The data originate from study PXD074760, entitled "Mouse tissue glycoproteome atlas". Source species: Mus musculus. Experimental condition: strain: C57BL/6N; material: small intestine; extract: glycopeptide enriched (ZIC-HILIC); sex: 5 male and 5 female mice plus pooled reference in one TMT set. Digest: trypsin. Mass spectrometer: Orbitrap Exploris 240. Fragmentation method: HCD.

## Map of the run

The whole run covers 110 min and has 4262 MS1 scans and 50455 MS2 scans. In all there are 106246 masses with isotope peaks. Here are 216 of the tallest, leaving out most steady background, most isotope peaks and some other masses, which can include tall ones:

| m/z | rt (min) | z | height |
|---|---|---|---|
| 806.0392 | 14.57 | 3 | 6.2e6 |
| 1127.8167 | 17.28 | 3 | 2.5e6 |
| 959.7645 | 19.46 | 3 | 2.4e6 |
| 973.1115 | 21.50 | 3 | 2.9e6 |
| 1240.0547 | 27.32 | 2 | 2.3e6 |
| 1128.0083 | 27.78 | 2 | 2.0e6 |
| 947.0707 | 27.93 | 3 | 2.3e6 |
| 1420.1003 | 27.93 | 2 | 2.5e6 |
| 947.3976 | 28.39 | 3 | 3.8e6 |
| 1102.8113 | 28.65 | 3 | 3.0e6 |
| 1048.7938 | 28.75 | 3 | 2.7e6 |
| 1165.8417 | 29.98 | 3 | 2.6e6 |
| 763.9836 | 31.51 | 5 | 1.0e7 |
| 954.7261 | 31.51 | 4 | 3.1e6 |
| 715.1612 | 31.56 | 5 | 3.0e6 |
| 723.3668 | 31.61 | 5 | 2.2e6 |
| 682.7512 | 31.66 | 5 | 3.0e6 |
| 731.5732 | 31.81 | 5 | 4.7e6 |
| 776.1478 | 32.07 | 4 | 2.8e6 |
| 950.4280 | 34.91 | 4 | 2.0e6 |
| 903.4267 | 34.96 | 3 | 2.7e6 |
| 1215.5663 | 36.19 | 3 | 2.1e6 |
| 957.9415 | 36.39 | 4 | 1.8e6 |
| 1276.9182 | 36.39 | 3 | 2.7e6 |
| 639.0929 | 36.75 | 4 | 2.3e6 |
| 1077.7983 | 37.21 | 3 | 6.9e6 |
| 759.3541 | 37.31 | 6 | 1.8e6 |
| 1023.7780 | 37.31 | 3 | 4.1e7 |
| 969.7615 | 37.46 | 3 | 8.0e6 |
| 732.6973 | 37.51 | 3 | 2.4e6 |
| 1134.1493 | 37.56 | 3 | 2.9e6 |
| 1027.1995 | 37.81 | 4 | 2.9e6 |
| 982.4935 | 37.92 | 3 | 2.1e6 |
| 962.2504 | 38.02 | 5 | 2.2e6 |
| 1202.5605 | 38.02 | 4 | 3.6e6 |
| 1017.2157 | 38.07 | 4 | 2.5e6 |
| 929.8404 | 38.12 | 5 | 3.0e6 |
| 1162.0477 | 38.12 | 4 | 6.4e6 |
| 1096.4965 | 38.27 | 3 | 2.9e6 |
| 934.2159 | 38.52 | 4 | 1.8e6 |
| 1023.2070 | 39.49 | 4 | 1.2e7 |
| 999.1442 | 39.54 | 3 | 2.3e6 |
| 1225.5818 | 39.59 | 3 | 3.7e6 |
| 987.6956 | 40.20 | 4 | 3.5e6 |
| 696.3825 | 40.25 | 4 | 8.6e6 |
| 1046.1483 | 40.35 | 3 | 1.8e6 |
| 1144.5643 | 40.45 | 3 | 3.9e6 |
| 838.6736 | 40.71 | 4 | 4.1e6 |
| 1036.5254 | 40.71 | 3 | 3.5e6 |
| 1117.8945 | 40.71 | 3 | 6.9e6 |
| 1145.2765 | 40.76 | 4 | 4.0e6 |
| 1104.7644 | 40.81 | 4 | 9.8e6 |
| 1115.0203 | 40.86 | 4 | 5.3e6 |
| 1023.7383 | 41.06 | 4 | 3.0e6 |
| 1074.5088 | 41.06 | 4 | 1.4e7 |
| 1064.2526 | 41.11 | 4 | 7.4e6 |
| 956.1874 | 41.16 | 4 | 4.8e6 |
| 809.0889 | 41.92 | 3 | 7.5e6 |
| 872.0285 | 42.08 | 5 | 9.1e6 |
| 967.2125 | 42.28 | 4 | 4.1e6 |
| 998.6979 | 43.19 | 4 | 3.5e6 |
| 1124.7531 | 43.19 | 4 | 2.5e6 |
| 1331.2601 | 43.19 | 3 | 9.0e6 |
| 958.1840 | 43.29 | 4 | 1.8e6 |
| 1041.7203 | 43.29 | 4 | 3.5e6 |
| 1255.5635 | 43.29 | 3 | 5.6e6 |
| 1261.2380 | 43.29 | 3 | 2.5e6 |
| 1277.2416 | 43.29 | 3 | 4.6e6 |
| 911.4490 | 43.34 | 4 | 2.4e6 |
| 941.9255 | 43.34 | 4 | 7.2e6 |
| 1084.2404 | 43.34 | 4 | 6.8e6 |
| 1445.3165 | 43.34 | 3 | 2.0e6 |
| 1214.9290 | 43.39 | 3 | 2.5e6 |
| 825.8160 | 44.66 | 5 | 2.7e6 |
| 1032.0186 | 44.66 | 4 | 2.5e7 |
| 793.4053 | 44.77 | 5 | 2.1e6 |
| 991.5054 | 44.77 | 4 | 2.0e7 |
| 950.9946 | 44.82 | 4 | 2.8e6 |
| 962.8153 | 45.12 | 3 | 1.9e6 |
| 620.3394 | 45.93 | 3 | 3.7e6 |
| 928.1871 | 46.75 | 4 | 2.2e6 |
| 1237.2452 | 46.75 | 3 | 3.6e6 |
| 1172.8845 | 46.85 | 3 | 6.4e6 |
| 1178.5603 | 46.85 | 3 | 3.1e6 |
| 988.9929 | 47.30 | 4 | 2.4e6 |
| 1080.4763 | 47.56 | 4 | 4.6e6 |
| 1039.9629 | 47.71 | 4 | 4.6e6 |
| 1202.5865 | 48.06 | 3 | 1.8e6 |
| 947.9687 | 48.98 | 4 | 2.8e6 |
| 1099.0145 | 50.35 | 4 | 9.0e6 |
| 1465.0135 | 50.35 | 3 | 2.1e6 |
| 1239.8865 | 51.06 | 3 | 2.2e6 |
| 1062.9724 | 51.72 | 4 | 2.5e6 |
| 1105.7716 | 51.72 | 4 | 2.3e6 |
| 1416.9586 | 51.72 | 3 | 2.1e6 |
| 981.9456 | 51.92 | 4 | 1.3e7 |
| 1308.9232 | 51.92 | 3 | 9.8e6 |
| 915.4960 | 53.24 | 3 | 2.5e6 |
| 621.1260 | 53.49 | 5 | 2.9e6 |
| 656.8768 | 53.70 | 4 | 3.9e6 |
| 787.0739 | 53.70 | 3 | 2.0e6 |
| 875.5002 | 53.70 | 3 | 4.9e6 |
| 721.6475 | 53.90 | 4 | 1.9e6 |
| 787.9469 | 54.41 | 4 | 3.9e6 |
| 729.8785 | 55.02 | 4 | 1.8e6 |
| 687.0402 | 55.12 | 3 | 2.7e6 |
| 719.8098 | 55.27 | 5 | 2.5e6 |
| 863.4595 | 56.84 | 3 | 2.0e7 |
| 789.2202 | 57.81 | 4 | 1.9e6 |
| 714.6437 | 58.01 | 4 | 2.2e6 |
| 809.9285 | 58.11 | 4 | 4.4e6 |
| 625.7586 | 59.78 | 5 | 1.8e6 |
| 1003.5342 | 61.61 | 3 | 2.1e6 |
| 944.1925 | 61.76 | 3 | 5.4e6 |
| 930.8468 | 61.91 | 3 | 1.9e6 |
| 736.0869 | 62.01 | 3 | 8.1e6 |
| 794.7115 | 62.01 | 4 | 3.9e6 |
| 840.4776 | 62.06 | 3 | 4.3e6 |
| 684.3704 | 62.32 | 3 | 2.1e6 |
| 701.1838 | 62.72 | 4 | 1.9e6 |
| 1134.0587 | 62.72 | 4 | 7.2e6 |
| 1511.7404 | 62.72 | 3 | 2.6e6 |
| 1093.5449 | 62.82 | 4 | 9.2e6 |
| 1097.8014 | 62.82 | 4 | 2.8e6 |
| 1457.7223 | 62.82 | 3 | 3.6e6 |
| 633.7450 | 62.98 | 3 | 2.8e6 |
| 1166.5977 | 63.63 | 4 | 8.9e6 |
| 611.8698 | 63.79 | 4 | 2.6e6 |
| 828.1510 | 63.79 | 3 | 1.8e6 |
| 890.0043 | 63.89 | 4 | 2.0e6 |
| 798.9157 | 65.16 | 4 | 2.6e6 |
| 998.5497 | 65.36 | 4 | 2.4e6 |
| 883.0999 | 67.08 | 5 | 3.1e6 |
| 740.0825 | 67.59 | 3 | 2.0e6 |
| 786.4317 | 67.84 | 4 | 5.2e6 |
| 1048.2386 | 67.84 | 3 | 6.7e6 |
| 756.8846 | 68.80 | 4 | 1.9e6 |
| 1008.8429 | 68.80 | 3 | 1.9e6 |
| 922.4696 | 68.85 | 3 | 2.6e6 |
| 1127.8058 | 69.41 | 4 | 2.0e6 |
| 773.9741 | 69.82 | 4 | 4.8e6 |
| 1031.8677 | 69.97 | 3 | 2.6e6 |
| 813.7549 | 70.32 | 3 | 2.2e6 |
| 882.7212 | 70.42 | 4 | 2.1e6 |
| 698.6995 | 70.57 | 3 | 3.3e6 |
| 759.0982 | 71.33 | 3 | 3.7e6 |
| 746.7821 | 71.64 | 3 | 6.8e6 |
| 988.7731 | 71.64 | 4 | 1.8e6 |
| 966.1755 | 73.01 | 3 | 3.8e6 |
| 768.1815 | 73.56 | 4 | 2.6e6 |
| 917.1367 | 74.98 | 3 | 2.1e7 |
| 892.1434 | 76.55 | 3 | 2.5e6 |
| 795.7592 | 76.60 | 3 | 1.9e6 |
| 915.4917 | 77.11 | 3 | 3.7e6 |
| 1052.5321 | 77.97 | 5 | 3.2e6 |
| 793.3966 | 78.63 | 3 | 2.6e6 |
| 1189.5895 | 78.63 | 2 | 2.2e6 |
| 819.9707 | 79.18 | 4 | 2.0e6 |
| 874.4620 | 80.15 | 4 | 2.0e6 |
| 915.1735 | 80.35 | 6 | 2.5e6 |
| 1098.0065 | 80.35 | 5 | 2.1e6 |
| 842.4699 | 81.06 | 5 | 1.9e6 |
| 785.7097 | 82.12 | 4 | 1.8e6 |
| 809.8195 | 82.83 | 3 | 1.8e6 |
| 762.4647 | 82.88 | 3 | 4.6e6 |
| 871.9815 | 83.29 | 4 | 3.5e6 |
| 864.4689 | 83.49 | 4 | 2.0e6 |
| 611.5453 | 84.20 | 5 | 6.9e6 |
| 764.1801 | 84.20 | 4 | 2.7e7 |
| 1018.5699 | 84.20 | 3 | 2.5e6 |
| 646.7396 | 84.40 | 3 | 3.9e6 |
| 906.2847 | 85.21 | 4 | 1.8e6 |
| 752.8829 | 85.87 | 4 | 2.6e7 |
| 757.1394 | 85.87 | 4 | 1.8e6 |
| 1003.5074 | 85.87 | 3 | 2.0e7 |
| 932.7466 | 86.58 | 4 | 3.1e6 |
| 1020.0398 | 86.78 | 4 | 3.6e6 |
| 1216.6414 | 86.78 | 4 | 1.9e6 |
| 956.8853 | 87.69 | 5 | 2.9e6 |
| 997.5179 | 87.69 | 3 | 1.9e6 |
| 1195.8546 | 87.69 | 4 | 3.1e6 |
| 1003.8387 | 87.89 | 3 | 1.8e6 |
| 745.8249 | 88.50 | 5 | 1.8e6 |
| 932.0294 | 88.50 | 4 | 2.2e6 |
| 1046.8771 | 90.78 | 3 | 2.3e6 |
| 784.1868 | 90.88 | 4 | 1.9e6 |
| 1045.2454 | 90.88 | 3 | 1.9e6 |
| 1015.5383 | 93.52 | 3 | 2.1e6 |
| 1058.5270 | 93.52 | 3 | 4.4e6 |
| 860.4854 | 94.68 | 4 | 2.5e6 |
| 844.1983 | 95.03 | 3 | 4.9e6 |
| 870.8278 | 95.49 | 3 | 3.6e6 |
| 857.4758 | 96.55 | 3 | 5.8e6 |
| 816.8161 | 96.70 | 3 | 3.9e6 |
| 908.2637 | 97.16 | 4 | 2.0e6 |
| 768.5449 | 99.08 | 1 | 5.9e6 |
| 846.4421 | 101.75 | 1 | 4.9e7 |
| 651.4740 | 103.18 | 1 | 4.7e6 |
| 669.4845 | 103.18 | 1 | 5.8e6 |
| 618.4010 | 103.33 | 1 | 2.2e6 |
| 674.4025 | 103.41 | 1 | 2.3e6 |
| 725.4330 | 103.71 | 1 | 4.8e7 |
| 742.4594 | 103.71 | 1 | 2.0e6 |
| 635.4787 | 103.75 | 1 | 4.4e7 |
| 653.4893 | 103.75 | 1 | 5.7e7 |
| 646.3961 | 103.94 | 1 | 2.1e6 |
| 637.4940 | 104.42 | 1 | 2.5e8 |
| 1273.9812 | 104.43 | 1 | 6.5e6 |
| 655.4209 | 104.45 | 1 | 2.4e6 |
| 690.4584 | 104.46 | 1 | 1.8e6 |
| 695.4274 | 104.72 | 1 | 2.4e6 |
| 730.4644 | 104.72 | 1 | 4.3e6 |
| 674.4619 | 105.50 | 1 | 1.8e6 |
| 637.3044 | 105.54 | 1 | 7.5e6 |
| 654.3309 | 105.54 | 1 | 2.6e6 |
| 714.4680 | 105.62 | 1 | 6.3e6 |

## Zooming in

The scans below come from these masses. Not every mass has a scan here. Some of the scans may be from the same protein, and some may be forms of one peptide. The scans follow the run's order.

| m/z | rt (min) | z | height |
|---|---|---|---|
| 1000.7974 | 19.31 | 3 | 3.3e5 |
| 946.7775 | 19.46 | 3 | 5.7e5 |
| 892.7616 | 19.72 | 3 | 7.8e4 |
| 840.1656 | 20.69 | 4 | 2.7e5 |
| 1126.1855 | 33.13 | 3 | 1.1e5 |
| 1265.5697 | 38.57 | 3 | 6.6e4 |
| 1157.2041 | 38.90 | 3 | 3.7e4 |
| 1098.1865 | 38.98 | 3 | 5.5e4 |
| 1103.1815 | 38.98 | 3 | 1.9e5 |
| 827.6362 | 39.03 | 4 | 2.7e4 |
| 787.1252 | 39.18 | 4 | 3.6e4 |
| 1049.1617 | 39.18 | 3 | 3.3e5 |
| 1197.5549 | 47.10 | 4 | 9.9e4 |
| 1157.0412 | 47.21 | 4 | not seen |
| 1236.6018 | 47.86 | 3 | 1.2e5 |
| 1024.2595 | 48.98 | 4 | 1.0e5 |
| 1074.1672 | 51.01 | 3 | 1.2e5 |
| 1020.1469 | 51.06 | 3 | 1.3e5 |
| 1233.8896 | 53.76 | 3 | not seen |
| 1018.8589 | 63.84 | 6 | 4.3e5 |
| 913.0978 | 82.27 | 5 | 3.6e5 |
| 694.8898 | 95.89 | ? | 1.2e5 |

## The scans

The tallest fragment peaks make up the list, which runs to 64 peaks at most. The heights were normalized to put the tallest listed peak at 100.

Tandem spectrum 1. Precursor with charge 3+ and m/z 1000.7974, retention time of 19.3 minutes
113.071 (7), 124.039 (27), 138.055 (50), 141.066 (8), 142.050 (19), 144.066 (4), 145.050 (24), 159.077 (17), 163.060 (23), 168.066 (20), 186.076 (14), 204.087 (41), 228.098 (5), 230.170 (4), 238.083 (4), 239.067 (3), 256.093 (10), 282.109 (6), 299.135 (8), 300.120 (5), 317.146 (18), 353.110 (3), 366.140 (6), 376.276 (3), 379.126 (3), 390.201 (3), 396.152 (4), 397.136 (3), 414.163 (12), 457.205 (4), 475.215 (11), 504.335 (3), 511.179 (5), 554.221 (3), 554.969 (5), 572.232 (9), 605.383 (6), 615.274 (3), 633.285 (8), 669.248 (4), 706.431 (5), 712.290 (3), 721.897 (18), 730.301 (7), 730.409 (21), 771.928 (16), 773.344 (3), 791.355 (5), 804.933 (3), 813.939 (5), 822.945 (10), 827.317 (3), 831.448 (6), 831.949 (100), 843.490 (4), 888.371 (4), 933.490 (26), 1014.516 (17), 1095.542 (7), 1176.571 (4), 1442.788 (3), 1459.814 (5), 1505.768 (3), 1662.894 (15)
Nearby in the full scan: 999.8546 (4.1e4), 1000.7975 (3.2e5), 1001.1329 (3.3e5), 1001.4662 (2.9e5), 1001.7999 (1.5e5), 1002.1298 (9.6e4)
Explained peaks:
376.276 y_1
504.335 y_2
605.383 y_3
706.431 y_4
843.490 y_5
390.201 b_1
138.055 HexNAc fragment oxonium
144.066 HexNAc fragment oxonium
168.066 HexNAc-2H2O oxonium
186.076 HexNAc-H2O oxonium
204.087 HexNAc oxonium
366.140 HexHexNAc oxonium
554.969 Y1^3
730.409 Y0^2
831.949 Y1^2
933.490 Y2^2
1014.516 Y3^2
1095.542 Y4^2
1176.571 Y5^2
1459.814 Y0
1662.894 Y1
230.170 intact tag
Best candidate: [+229.1629]-C[+57.0215]LNHTTQK[+229.1629], glycosylated (about 1541 Da of glycan, composition uncertain)
Estimated probability: 0.90
From: Acid ceramidase (Asah1, Q9WV54)

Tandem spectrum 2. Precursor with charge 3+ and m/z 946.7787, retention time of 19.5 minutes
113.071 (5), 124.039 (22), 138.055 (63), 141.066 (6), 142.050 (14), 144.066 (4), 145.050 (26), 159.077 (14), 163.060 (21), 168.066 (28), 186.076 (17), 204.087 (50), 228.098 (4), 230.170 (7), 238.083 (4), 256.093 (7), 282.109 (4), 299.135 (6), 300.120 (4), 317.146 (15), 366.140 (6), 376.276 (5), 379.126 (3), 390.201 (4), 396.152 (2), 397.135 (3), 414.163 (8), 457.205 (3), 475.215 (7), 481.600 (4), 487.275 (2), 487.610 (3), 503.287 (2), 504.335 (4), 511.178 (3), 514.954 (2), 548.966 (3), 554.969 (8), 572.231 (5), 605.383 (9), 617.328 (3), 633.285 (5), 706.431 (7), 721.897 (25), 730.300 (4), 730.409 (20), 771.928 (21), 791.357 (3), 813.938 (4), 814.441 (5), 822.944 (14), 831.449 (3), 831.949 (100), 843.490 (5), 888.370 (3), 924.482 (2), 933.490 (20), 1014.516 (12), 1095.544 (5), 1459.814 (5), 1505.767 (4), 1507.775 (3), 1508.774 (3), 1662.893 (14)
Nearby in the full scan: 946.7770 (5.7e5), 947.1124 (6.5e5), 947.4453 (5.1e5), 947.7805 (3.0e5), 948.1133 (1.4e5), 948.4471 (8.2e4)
Explained peaks:
376.276 y_1
504.335 y_2
605.383 y_3
706.431 y_4
843.490 y_5
390.201 b_1
503.287 b_2
617.328 b_3
138.055 HexNAc fragment oxonium
144.066 HexNAc fragment oxonium
168.066 HexNAc-2H2O oxonium
186.076 HexNAc-H2O oxonium
204.087 HexNAc oxonium
366.140 HexHexNAc oxonium
487.275 Y0^3
554.969 Y1^3
730.409 Y0^2
831.949 Y1^2
933.490 Y2^2
1014.516 Y3^2
1095.544 Y4^2
1459.814 Y0
1662.893 Y1
230.170 intact tag
487.610 Y0^3 iso1
Best candidate: [+229.1629]-C[+57.0215]LNHTTQK[+229.1629] plus an N-glycan near 1379 Da; its composition is open
Estimated probability: 0.90
From: Acid ceramidase (Asah1, Q9WV54)

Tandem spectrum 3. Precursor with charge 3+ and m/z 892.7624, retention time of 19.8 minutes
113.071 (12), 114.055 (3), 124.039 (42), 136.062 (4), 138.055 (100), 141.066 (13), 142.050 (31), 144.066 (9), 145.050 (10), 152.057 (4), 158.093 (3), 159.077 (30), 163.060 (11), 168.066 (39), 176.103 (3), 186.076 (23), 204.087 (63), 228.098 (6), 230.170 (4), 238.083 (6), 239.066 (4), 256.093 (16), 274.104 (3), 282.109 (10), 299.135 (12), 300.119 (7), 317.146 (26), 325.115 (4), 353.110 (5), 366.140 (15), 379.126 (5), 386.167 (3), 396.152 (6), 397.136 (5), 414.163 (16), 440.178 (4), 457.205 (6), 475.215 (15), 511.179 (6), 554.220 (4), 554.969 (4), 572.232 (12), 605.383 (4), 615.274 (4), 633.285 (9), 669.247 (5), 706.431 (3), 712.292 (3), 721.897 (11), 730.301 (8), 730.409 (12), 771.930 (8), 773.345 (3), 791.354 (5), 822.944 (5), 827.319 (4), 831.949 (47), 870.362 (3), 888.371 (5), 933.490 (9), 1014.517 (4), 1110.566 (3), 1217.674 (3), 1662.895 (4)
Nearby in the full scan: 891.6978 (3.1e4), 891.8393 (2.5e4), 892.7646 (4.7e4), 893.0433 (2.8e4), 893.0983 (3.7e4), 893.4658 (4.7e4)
Explained peaks:
605.383 y_3
706.431 y_4
138.055 HexNAc fragment oxonium
144.066 HexNAc fragment oxonium
168.066 HexNAc-2H2O oxonium
186.076 HexNAc-H2O oxonium
204.087 HexNAc oxonium
366.140 HexHexNAc oxonium
554.969 Y1^3
730.409 Y0^2
831.949 Y1^2
933.490 Y2^2
1014.517 Y3^2
1662.895 Y1
230.170 intact tag
Best candidate: [+229.1629]-C[+57.0215]LNHTTQK[+229.1629] plus an N-glycan near 1216 Da; its composition is open
Estimated probability: 0.90
From: Acid ceramidase (Asah1, Q9WV54)

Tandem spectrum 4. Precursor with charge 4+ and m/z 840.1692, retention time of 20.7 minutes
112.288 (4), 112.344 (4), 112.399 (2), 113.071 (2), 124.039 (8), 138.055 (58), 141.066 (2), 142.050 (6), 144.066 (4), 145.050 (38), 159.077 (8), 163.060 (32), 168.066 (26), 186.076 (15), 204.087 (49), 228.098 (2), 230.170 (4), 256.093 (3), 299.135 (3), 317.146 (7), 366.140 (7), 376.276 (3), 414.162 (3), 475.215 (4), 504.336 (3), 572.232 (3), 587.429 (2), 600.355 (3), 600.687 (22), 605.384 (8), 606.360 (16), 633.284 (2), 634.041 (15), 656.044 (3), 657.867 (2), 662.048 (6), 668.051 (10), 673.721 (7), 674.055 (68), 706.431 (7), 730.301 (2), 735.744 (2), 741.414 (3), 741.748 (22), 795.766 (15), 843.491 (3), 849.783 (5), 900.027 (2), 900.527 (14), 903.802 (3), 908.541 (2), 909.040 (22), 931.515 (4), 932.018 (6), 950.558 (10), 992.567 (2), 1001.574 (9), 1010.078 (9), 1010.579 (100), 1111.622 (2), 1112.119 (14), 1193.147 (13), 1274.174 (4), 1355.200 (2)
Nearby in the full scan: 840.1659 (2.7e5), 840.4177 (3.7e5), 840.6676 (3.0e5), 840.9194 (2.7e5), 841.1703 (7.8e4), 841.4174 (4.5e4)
Explained peaks:
376.276 y_1
504.336 y_2
605.384 y_3
706.431 y_4
843.491 y_5
587.429 b_1
138.055 HexNAc fragment oxonium
144.066 HexNAc fragment oxonium
168.066 HexNAc-2H2O oxonium
186.076 HexNAc-H2O oxonium
204.087 HexNAc oxonium
366.140 HexHexNAc oxonium
606.360 Y0^3
674.055 Y1^3
741.748 Y2^3
795.766 Y3^3
849.783 Y4^3
903.802 Y5^3
909.040 Y0^2
1010.579 Y1^2
1112.119 Y2^2
1193.147 Y3^2
1274.174 Y4^2
1355.200 Y5^2
230.170 intact tag
Best candidate: [+229.1629]-K[+229.1629]C[+57.0215]LNHTTQK[+229.1629], glycosylated (about 1541 Da of glycan, composition uncertain)
Estimated probability: 0.90
From: Acid ceramidase (Asah1, Q9WV54)

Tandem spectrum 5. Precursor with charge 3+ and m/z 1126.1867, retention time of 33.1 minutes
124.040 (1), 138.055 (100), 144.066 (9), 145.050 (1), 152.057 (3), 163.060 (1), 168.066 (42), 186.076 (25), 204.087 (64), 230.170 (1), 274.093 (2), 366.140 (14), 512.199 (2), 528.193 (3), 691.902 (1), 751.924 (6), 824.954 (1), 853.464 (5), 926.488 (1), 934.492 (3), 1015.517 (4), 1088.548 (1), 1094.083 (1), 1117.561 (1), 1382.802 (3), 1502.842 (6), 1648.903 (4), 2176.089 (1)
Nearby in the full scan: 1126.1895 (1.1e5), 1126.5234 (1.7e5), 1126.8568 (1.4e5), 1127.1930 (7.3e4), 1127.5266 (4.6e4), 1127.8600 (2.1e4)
Explained peaks: -
Best candidate: no peptide assigned

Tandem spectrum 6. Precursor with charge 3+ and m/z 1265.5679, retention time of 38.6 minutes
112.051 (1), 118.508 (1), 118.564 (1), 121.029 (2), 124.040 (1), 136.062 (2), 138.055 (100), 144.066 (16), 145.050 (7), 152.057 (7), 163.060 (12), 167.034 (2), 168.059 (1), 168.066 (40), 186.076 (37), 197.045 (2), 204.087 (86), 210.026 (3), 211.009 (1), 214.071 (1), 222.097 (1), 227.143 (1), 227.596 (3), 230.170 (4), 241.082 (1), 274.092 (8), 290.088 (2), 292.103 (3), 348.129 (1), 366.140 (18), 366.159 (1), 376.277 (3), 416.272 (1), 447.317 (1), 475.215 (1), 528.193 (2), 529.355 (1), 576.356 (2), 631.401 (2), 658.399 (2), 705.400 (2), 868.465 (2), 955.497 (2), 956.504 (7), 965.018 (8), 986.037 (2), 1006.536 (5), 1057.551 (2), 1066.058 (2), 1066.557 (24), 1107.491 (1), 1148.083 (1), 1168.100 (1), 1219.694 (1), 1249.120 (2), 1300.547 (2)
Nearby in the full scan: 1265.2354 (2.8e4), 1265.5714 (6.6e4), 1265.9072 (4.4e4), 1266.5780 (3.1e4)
Explained peaks:
376.277 y_1
447.317 y_2
576.356 y_3
705.400 y_4
868.465 y_5
955.497 y_6
416.272 b_2
529.355 b_3
658.399 b_4
138.055 HexNAc fragment oxonium
144.066 HexNAc fragment oxonium
168.066 HexNAc-2H2O oxonium
186.076 HexNAc-H2O oxonium
204.087 HexNAc oxonium
366.140 HexHexNAc oxonium
528.193 Hex2HexNAc oxonium
965.018 Y0^2
1066.557 Y1^2
1168.100 Y2^2
1249.120 Y3^2
230.170 intact tag
Best candidate: [+229.1629]-SVLENTTSYEEAK[+229.1629] plus an N-glycan near 1865 Da; its composition is open, taking the precursor as the M+1 isotope peak
Estimated probability: 0.90
From: Acid ceramidase (Asah1, Q9WV54)

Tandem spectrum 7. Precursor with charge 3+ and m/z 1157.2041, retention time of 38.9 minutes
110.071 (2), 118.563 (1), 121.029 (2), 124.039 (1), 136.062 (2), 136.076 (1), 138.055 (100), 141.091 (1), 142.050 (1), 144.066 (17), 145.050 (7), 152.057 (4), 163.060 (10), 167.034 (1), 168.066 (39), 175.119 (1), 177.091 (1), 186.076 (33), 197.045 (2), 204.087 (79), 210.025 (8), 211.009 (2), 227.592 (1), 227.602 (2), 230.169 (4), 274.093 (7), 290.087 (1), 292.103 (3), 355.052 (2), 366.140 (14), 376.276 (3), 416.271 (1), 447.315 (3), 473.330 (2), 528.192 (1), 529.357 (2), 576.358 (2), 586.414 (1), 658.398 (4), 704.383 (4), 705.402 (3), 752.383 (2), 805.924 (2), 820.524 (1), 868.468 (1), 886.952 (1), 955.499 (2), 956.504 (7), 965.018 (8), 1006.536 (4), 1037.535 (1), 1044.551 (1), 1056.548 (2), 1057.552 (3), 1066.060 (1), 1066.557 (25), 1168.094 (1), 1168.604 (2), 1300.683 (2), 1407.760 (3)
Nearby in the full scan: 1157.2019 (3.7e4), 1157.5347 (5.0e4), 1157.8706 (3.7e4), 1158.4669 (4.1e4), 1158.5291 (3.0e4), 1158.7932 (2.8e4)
Explained peaks:
376.276 y_1
447.315 y_2
576.358 y_3
705.402 y_4
868.468 y_5
955.499 y_6
1056.548 y_7
416.271 b_2
529.357 b_3
658.398 b_4
1044.551 b_8-17
138.055 HexNAc fragment oxonium
144.066 HexNAc fragment oxonium
168.066 HexNAc-2H2O oxonium
186.076 HexNAc-H2O oxonium
204.087 HexNAc oxonium
366.140 HexHexNAc oxonium
528.192 Hex2HexNAc oxonium
965.018 Y0^2
1066.557 Y1^2
1168.094 Y2^2
136.076 imm Y
230.169 intact tag
1168.604 Y2^2 iso1
Best candidate: [+229.1629]-SVLENTTSYEEAK[+229.1629] plus an N-glycan near 1541 Da; its composition is open
Estimated probability: 0.90
From: Acid ceramidase (Asah1, Q9WV54)

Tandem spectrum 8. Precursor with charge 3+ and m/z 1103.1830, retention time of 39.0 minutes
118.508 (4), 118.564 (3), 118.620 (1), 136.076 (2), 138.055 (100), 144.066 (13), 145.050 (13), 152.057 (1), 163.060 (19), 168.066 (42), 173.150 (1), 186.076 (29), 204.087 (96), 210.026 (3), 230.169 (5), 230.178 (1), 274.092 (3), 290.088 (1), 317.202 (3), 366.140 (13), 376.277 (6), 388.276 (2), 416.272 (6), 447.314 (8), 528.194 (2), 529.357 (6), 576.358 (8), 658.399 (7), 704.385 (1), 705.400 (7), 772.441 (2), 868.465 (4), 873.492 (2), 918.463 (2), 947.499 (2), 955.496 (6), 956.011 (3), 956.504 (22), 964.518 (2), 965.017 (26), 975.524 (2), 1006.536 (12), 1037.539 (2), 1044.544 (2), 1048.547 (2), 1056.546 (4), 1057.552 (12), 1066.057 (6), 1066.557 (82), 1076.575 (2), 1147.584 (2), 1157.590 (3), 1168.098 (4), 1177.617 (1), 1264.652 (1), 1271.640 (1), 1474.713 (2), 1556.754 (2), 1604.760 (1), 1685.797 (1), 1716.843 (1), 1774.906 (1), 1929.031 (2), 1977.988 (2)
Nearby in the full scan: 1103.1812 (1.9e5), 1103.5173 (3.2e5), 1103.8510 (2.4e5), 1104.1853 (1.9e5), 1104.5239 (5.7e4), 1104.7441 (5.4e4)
Explained peaks:
376.277 y_1
447.314 y_2
576.358 y_3
705.400 y_4
868.465 y_5
955.496 y_6
1056.546 y_7
1157.590 y_8
1271.640 y_9
317.202 b_1
416.272 b_2
529.357 b_3
658.399 b_4
772.441 b_5
873.492 b_6
1044.544 b_8-17
388.276 a_2
138.055 HexNAc fragment oxonium
144.066 HexNAc fragment oxonium
168.066 HexNAc-2H2O oxonium
186.076 HexNAc-H2O oxonium
204.087 HexNAc oxonium
366.140 HexHexNAc oxonium
528.194 Hex2HexNAc oxonium
965.017 Y0^2
1066.557 Y1^2
1168.098 Y2^2
1929.031 Y0
136.076 imm Y
230.169 intact tag
Best candidate: [+229.1629]-SVLENTTSYEEAK[+229.1629], glycosylated (about 1379 Da of glycan, composition uncertain)
Estimated probability: 0.90
From: Acid ceramidase (Asah1, Q9WV54)

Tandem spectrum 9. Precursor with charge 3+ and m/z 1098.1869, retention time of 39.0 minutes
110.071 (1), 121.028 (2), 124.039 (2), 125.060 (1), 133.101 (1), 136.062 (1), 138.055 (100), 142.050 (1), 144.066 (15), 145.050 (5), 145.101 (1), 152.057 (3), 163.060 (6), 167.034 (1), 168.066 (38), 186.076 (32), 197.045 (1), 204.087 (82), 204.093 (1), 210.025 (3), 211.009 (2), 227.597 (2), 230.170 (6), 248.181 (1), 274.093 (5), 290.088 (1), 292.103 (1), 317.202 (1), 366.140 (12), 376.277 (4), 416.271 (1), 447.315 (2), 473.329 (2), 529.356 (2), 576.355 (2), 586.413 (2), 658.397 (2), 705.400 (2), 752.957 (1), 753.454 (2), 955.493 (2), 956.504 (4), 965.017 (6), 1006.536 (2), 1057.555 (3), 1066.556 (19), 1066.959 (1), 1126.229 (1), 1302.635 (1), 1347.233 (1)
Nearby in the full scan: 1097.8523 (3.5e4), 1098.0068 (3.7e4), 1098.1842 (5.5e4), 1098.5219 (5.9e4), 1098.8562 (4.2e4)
Explained peaks:
376.277 y_1
447.315 y_2
576.355 y_3
705.400 y_4
955.493 y_6
317.202 b_1
416.271 b_2
529.356 b_3
658.397 b_4
138.055 HexNAc fragment oxonium
144.066 HexNAc fragment oxonium
168.066 HexNAc-2H2O oxonium
186.076 HexNAc-H2O oxonium
204.087 HexNAc oxonium
366.140 HexHexNAc oxonium
965.017 Y0^2
1066.556 Y1^2
230.170 intact tag
Best candidate: [+229.1629]-SVLENTTSYEEAK[+229.1629] plus an N-glycan near 1363 Da; its composition is open, taking the precursor as the M+1 isotope peak
Estimated probability: 0.90
From: Acid ceramidase (Asah1, Q9WV54)

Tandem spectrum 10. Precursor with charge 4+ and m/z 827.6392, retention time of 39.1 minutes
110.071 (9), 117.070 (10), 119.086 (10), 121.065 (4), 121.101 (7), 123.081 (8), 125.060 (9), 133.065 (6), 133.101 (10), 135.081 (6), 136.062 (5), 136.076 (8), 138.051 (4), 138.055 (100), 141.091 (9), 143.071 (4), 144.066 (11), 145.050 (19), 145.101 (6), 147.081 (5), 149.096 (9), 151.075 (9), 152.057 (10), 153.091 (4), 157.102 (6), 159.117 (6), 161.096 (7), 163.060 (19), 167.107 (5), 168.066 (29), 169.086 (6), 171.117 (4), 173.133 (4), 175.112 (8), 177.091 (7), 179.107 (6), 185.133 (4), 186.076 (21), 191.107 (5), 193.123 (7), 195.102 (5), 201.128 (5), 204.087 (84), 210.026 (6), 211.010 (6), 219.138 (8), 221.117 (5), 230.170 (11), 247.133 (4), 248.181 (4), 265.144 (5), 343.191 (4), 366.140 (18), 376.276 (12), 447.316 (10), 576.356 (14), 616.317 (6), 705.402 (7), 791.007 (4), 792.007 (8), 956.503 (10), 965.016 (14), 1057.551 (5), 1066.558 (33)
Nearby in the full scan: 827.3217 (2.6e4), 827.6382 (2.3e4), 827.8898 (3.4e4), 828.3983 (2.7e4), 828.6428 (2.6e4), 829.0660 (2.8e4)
Explained peaks:
376.276 y_1
447.316 y_2
576.356 y_3
705.402 y_4
138.055 HexNAc fragment oxonium
144.066 HexNAc fragment oxonium
168.066 HexNAc-2H2O oxonium
186.076 HexNAc-H2O oxonium
204.087 HexNAc oxonium
366.140 HexHexNAc oxonium
965.016 Y0^2
1066.558 Y1^2
136.076 imm Y
230.170 intact tag
Best candidate: [+229.1629]-SVLENTTSYEEAK[+229.1629], glycosylated (about 1379 Da of glycan, composition uncertain)
Estimated probability: 0.90
From: Acid ceramidase (Asah1, Q9WV54)

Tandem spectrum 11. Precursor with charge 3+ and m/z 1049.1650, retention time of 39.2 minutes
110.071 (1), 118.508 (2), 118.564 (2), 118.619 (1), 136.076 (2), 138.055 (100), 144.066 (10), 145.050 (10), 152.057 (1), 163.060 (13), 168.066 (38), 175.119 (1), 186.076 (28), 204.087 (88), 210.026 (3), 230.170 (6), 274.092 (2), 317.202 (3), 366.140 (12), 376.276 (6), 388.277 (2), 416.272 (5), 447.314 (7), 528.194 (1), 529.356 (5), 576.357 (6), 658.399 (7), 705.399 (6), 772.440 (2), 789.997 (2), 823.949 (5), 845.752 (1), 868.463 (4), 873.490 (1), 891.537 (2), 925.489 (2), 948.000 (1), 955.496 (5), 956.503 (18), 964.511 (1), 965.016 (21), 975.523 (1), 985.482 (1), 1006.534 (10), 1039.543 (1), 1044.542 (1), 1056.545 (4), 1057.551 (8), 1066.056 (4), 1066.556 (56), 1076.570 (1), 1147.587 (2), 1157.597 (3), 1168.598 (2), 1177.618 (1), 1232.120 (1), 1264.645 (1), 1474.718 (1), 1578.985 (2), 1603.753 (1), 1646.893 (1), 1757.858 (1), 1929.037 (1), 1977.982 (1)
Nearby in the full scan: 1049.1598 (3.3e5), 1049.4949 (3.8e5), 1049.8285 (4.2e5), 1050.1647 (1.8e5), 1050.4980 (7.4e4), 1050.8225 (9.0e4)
Explained peaks:
376.276 y_1
447.314 y_2
576.357 y_3
705.399 y_4
868.463 y_5
955.496 y_6
1056.545 y_7
1157.597 y_8
317.202 b_1
416.272 b_2
529.356 b_3
658.399 b_4
772.440 b_5
873.490 b_6
1044.542 b_8-17
388.277 a_2
138.055 HexNAc fragment oxonium
144.066 HexNAc fragment oxonium
168.066 HexNAc-2H2O oxonium
186.076 HexNAc-H2O oxonium
204.087 HexNAc oxonium
366.140 HexHexNAc oxonium
528.194 Hex2HexNAc oxonium
965.016 Y0^2
1066.556 Y1^2
1929.037 Y0
136.076 imm Y
230.170 intact tag
Best candidate: [+229.1629]-SVLENTTSYEEAK[+229.1629], glycosylated (about 1216 Da of glycan, composition uncertain)
Estimated probability: 0.90
From: Acid ceramidase (Asah1, Q9WV54)

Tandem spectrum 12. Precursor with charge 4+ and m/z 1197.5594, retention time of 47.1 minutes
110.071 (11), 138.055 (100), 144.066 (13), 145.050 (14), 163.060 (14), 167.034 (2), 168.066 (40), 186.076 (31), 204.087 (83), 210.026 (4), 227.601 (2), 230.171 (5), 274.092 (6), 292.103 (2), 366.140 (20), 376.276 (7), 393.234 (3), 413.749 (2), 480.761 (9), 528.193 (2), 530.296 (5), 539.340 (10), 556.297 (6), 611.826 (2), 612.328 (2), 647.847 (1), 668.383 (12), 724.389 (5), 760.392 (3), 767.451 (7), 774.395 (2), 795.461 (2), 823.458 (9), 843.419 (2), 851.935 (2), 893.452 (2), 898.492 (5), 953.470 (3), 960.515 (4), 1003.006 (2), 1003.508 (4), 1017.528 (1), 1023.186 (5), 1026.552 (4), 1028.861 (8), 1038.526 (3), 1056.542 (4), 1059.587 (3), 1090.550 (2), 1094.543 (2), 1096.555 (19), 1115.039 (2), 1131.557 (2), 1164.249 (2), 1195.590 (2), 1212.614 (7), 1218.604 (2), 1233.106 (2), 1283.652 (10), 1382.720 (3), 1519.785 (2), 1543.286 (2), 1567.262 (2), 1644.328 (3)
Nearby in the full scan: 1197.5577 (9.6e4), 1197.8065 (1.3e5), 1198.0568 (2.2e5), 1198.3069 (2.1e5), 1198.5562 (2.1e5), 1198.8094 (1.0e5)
Explained peaks:
376.276 y_1
539.340 y_2
668.383 y_3
767.451 y_4
898.492 y_5
1026.552 y_6
1212.614 y_8
1283.652 y_9
1382.720 y_10
1519.785 y_11
760.392 y_11^2
1131.557 y_18^2
393.234 b_1
556.297 b_2
724.389 b_4
823.458 b_5
960.515 b_6
480.761 b_6^2
1059.587 b_7
530.296 b_7^2
611.826 b_8^2
851.935 b_13^2
1195.590 y_8-17
774.395 b_12-18^2
843.419 b_13-17^2
795.461 a_5
138.055 HexNAc fragment oxonium
144.066 HexNAc fragment oxonium
168.066 HexNAc-2H2O oxonium
186.076 HexNAc-H2O oxonium
204.087 HexNAc oxonium
366.140 HexHexNAc oxonium
528.193 Hex2HexNAc oxonium
1028.861 Y0^3
1096.555 Y1^3
1164.249 Y2^3
1644.328 Y1^2
110.071 imm H
230.171 intact tag
612.328 b_8^2 iso1
Best candidate: [+229.1629]-YYPAVHVYANGTHVAGEQMVEYK[+229.1629] plus an N-glycan near 1703 Da; its composition is open
Estimated probability: 0.90
From: Butyrophilin-like protein 2 (Btnl2, O70355)

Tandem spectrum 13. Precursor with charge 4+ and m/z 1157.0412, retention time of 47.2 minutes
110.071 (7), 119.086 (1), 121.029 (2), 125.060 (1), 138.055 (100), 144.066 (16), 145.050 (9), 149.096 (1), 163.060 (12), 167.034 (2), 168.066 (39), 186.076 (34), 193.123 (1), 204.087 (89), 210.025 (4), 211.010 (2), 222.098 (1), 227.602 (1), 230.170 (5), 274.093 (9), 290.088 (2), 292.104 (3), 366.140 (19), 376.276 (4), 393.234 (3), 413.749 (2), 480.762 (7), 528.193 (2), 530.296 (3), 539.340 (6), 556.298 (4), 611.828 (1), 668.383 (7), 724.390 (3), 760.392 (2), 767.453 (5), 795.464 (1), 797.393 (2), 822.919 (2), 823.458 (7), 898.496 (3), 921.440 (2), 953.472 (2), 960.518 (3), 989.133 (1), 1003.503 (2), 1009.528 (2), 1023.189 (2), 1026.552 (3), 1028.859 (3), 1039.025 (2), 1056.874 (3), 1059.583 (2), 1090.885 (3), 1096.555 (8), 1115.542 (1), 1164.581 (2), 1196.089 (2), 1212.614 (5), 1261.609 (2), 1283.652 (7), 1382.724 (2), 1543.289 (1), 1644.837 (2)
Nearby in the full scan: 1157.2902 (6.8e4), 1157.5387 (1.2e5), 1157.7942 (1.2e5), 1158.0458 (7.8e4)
Explained peaks:
376.276 y_1
539.340 y_2
668.383 y_3
767.453 y_4
898.496 y_5
1026.552 y_6
1212.614 y_8
1283.652 y_9
1382.724 y_10
760.392 y_11^2
393.234 b_1
556.298 b_2
724.390 b_4
823.458 b_5
960.518 b_6
480.762 b_6^2
1059.583 b_7
530.296 b_7^2
611.828 b_8^2
1009.528 y_6-17
795.464 a_5
138.055 HexNAc fragment oxonium
144.066 HexNAc fragment oxonium
168.066 HexNAc-2H2O oxonium
186.076 HexNAc-H2O oxonium
204.087 HexNAc oxonium
366.140 HexHexNAc oxonium
528.193 Hex2HexNAc oxonium
1028.859 Y0^3
1096.555 Y1^3
110.071 imm H
230.170 intact tag
Best candidate: [+229.1629]-YYPAVHVYANGTHVAGEQMVEYK[+229.1629] with an N-glycan of about 1541 Da, composition not settled
Estimated probability: 0.90
From: Butyrophilin-like protein 2 (Btnl2, O70355)

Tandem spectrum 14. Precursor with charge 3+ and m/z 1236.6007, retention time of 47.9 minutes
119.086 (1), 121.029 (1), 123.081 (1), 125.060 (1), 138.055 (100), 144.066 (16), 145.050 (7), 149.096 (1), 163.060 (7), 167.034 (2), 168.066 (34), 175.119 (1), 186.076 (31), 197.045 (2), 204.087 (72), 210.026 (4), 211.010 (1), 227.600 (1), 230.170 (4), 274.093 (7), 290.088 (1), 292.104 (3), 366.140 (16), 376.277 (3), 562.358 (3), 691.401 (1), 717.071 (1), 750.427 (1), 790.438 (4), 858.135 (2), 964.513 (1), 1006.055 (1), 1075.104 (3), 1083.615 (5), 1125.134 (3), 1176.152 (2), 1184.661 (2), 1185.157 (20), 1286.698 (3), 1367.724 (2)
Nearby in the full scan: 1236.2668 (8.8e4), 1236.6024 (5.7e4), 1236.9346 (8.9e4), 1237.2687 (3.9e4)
Explained peaks:
376.277 y_1
562.358 y_2
691.401 y_3
964.513 y_5
138.055 HexNAc fragment oxonium
144.066 HexNAc fragment oxonium
168.066 HexNAc-2H2O oxonium
186.076 HexNAc-H2O oxonium
204.087 HexNAc oxonium
366.140 HexHexNAc oxonium
790.438 Y1^3
858.135 Y2^3
1083.615 Y0^2
1185.157 Y1^2
1286.698 Y2^2
1367.724 Y3^2
230.170 intact tag
Best candidate: [+229.1629]-EK[+229.1629]ANTSIC[+57.0215]LEWK[+229.1629] plus an N-glycan near 1541 Da; its composition is open, taking the precursor as the M+1 isotope peak
Estimated probability: 0.90
From: Receptor-type tyrosine-protein phosphatase C (Ptprc, P06800)

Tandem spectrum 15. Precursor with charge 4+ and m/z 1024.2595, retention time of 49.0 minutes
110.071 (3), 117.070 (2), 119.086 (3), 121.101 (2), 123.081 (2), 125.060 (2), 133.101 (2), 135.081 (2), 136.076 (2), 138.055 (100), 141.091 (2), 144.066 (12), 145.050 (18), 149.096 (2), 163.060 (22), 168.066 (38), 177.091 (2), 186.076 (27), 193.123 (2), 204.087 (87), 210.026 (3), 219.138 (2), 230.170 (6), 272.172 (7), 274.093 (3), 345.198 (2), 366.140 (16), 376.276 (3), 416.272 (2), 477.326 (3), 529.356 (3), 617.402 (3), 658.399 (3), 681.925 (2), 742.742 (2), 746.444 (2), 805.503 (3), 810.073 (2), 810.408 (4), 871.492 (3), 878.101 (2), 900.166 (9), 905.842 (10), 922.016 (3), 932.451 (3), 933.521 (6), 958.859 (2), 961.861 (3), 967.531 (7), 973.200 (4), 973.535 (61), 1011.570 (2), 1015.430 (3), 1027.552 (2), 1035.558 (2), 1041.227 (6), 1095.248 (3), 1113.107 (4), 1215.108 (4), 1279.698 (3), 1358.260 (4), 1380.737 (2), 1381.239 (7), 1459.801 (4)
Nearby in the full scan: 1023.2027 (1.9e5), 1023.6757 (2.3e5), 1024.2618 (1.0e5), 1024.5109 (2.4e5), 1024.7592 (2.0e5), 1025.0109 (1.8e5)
Explained peaks:
376.276 y_1
477.326 y_2
805.503 y_5
617.402 y_7^2
681.925 y_8^2
746.444 y_9^2
871.492 y_11^2
922.016 y_12^2
416.272 b_2
529.356 b_3
658.399 b_4
138.055 HexNAc fragment oxonium
144.066 HexNAc fragment oxonium
168.066 HexNAc-2H2O oxonium
186.076 HexNAc-H2O oxonium
204.087 HexNAc oxonium
366.140 HexHexNAc oxonium
905.842 Y0^3
973.535 Y1^3
1041.227 Y2^3
1095.248 Y3^3
1358.260 Y0^2
1459.801 Y1^2
136.076 imm Y
230.170 intact tag
Best candidate: [+229.1629]-SVLENTTSYEEAK[+229.1629]NTLTK[+229.1629], glycosylated (about 1379 Da of glycan, composition uncertain)
Estimated probability: 0.90
From: Acid ceramidase (Asah1, Q9WV54)

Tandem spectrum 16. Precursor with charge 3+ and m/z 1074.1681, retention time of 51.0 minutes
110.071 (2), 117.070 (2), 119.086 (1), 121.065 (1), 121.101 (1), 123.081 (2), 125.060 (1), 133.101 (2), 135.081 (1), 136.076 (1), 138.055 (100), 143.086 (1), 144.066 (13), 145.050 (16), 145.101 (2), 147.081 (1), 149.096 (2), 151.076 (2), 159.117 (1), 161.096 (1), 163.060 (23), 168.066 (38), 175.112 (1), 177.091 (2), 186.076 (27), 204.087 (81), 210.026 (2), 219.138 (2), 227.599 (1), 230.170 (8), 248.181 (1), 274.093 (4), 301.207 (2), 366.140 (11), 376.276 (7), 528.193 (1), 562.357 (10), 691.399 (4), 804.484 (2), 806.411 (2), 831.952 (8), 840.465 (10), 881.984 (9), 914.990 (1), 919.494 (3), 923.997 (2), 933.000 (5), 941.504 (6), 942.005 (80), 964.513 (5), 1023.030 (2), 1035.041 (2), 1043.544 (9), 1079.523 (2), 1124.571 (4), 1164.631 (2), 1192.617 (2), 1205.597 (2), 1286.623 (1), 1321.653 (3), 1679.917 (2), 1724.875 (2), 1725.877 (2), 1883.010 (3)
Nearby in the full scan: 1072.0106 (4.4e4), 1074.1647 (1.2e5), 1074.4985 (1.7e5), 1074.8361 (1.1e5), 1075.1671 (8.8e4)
Explained peaks:
376.276 y_1
562.357 y_2
691.399 y_3
804.484 y_4
964.513 y_5
1164.631 y_7
301.207 b_1
138.055 HexNAc fragment oxonium
144.066 HexNAc fragment oxonium
168.066 HexNAc-2H2O oxonium
186.076 HexNAc-H2O oxonium
204.087 HexNAc oxonium
366.140 HexHexNAc oxonium
528.193 Hex2HexNAc oxonium
840.465 Y0^2
942.005 Y1^2
1043.544 Y2^2
1124.571 Y3^2
1205.597 Y4^2
1679.917 Y0
1883.010 Y1
230.170 intact tag
Best candidate: [+229.1629]-ANTSIC[+57.0215]LEWK[+229.1629] with an N-glycan of about 1541 Da, composition not settled
Estimated probability: 0.90
From: Receptor-type tyrosine-protein phosphatase C (Ptprc, P06800)

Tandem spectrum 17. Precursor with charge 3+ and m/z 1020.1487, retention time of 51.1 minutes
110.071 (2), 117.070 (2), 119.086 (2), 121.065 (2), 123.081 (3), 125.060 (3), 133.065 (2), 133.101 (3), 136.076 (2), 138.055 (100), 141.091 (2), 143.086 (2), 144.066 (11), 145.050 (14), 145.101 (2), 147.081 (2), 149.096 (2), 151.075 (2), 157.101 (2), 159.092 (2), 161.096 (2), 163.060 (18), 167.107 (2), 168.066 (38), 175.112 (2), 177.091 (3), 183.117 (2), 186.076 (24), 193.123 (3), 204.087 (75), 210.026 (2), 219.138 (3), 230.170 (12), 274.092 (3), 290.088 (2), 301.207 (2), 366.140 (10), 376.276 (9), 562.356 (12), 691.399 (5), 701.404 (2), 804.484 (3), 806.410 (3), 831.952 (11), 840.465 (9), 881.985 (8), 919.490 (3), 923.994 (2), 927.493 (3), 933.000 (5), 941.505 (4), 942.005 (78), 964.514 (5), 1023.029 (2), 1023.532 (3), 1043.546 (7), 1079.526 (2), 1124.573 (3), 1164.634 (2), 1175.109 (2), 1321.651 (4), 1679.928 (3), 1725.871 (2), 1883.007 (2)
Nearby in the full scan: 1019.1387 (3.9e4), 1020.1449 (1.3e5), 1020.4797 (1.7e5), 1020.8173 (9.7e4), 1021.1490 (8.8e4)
Explained peaks:
376.276 y_1
562.356 y_2
691.399 y_3
804.484 y_4
964.514 y_5
1164.634 y_7
301.207 b_1
138.055 HexNAc fragment oxonium
144.066 HexNAc fragment oxonium
168.066 HexNAc-2H2O oxonium
186.076 HexNAc-H2O oxonium
204.087 HexNAc oxonium
366.140 HexHexNAc oxonium
840.465 Y0^2
942.005 Y1^2
1043.546 Y2^2
1124.573 Y3^2
1679.928 Y0
1883.007 Y1
159.092 imm W
230.170 intact tag
Best candidate: [+229.1629]-ANTSIC[+57.0215]LEWK[+229.1629] carrying about 1379 Da of N-glycan of unsettled composition
Estimated probability: 0.90
From: Receptor-type tyrosine-protein phosphatase C (Ptprc, P06800)

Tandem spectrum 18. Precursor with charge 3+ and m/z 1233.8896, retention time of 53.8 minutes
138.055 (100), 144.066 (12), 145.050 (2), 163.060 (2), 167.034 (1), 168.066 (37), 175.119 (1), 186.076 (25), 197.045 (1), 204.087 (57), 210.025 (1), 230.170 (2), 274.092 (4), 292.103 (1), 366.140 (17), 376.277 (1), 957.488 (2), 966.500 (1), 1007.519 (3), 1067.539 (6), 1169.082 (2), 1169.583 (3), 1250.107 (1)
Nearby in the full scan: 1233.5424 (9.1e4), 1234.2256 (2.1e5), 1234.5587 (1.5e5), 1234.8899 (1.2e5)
Explained peaks: -
Best candidate: none found

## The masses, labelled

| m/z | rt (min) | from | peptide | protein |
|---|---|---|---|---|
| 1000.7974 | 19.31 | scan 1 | [+229.1629]-C[+57.0215]LNHTTQK[+229.1629] plus an N-glycan near 1541 Da; its composition is open | Asah1 |
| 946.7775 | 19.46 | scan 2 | [+229.1629]-C[+57.0215]LNHTTQK[+229.1629] with an N-glycan of about 1379 Da, composition not settled | Asah1 |
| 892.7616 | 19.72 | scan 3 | [+229.1629]-C[+57.0215]LNHTTQK[+229.1629] carrying about 1216 Da of N-glycan of unsettled composition | Asah1 |
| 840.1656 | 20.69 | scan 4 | [+229.1629]-K[+229.1629]C[+57.0215]LNHTTQK[+229.1629] carrying about 1541 Da of N-glycan of unsettled composition | Asah1 |
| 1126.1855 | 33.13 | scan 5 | no label | - |
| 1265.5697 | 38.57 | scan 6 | [+229.1629]-SVLENTTSYEEAK[+229.1629] with an N-glycan of about 1865 Da, composition not settled, taking the precursor as the M+1 isotope peak | Asah1 |
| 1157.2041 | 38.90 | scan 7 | [+229.1629]-SVLENTTSYEEAK[+229.1629] with an N-glycan of about 1541 Da, composition not settled | Asah1 |
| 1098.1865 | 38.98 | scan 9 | [+229.1629]-SVLENTTSYEEAK[+229.1629] with an N-glycan of about 1363 Da, composition not settled, taking the precursor as the M+1 isotope peak | Asah1 |
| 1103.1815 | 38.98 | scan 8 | [+229.1629]-SVLENTTSYEEAK[+229.1629] with an N-glycan of about 1379 Da, composition not settled | Asah1 |
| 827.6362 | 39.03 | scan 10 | [+229.1629]-SVLENTTSYEEAK[+229.1629] plus an N-glycan near 1379 Da; its composition is open | Asah1 |
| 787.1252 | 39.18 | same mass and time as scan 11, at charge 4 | [+229.1629]-SVLENTTSYEEAK[+229.1629], glycosylated (about 1216 Da of glycan, composition uncertain) | Asah1 |
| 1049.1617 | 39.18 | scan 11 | [+229.1629]-SVLENTTSYEEAK[+229.1629], glycosylated (about 1216 Da of glycan, composition uncertain) | Asah1 |
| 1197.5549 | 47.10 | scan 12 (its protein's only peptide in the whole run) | [+229.1629]-YYPAVHVYANGTHVAGEQMVEYK[+229.1629] with an N-glycan of about 1703 Da, composition not settled | Btnl2 (rests on one peptide) |
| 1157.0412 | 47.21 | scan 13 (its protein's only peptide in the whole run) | [+229.1629]-YYPAVHVYANGTHVAGEQMVEYK[+229.1629], glycosylated (about 1541 Da of glycan, composition uncertain) | Btnl2 (rests on one peptide) |
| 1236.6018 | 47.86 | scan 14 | [+229.1629]-EK[+229.1629]ANTSIC[+57.0215]LEWK[+229.1629] carrying about 1541 Da of N-glycan of unsettled composition, taking the precursor as the M+1 isotope peak | Ptprc |
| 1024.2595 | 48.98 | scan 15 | [+229.1629]-SVLENTTSYEEAK[+229.1629]NTLTK[+229.1629] with an N-glycan of about 1379 Da, composition not settled | Asah1 |
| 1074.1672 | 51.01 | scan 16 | [+229.1629]-ANTSIC[+57.0215]LEWK[+229.1629] plus an N-glycan near 1541 Da; its composition is open | Ptprc |
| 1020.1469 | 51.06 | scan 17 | [+229.1629]-ANTSIC[+57.0215]LEWK[+229.1629] with an N-glycan of about 1379 Da, composition not settled | Ptprc |
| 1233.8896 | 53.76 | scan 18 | no label | - |
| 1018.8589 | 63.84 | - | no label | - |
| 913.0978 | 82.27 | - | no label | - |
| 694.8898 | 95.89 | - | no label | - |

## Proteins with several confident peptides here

- Scans 1, 2, 3, 4, 6, 7, 8, 9, 10, 11 and 15: 4 peptides of Acid ceramidase (Asah1, Q9WV54). These scans cover residues 254-271 and 338-346 of its 394 residues.
- Scans 14, 16 and 17: 2 peptides of Receptor-type tyrosine-protein phosphatase C (Ptprc, P06800). These scans cover residues 289-300 of its 1293 residues.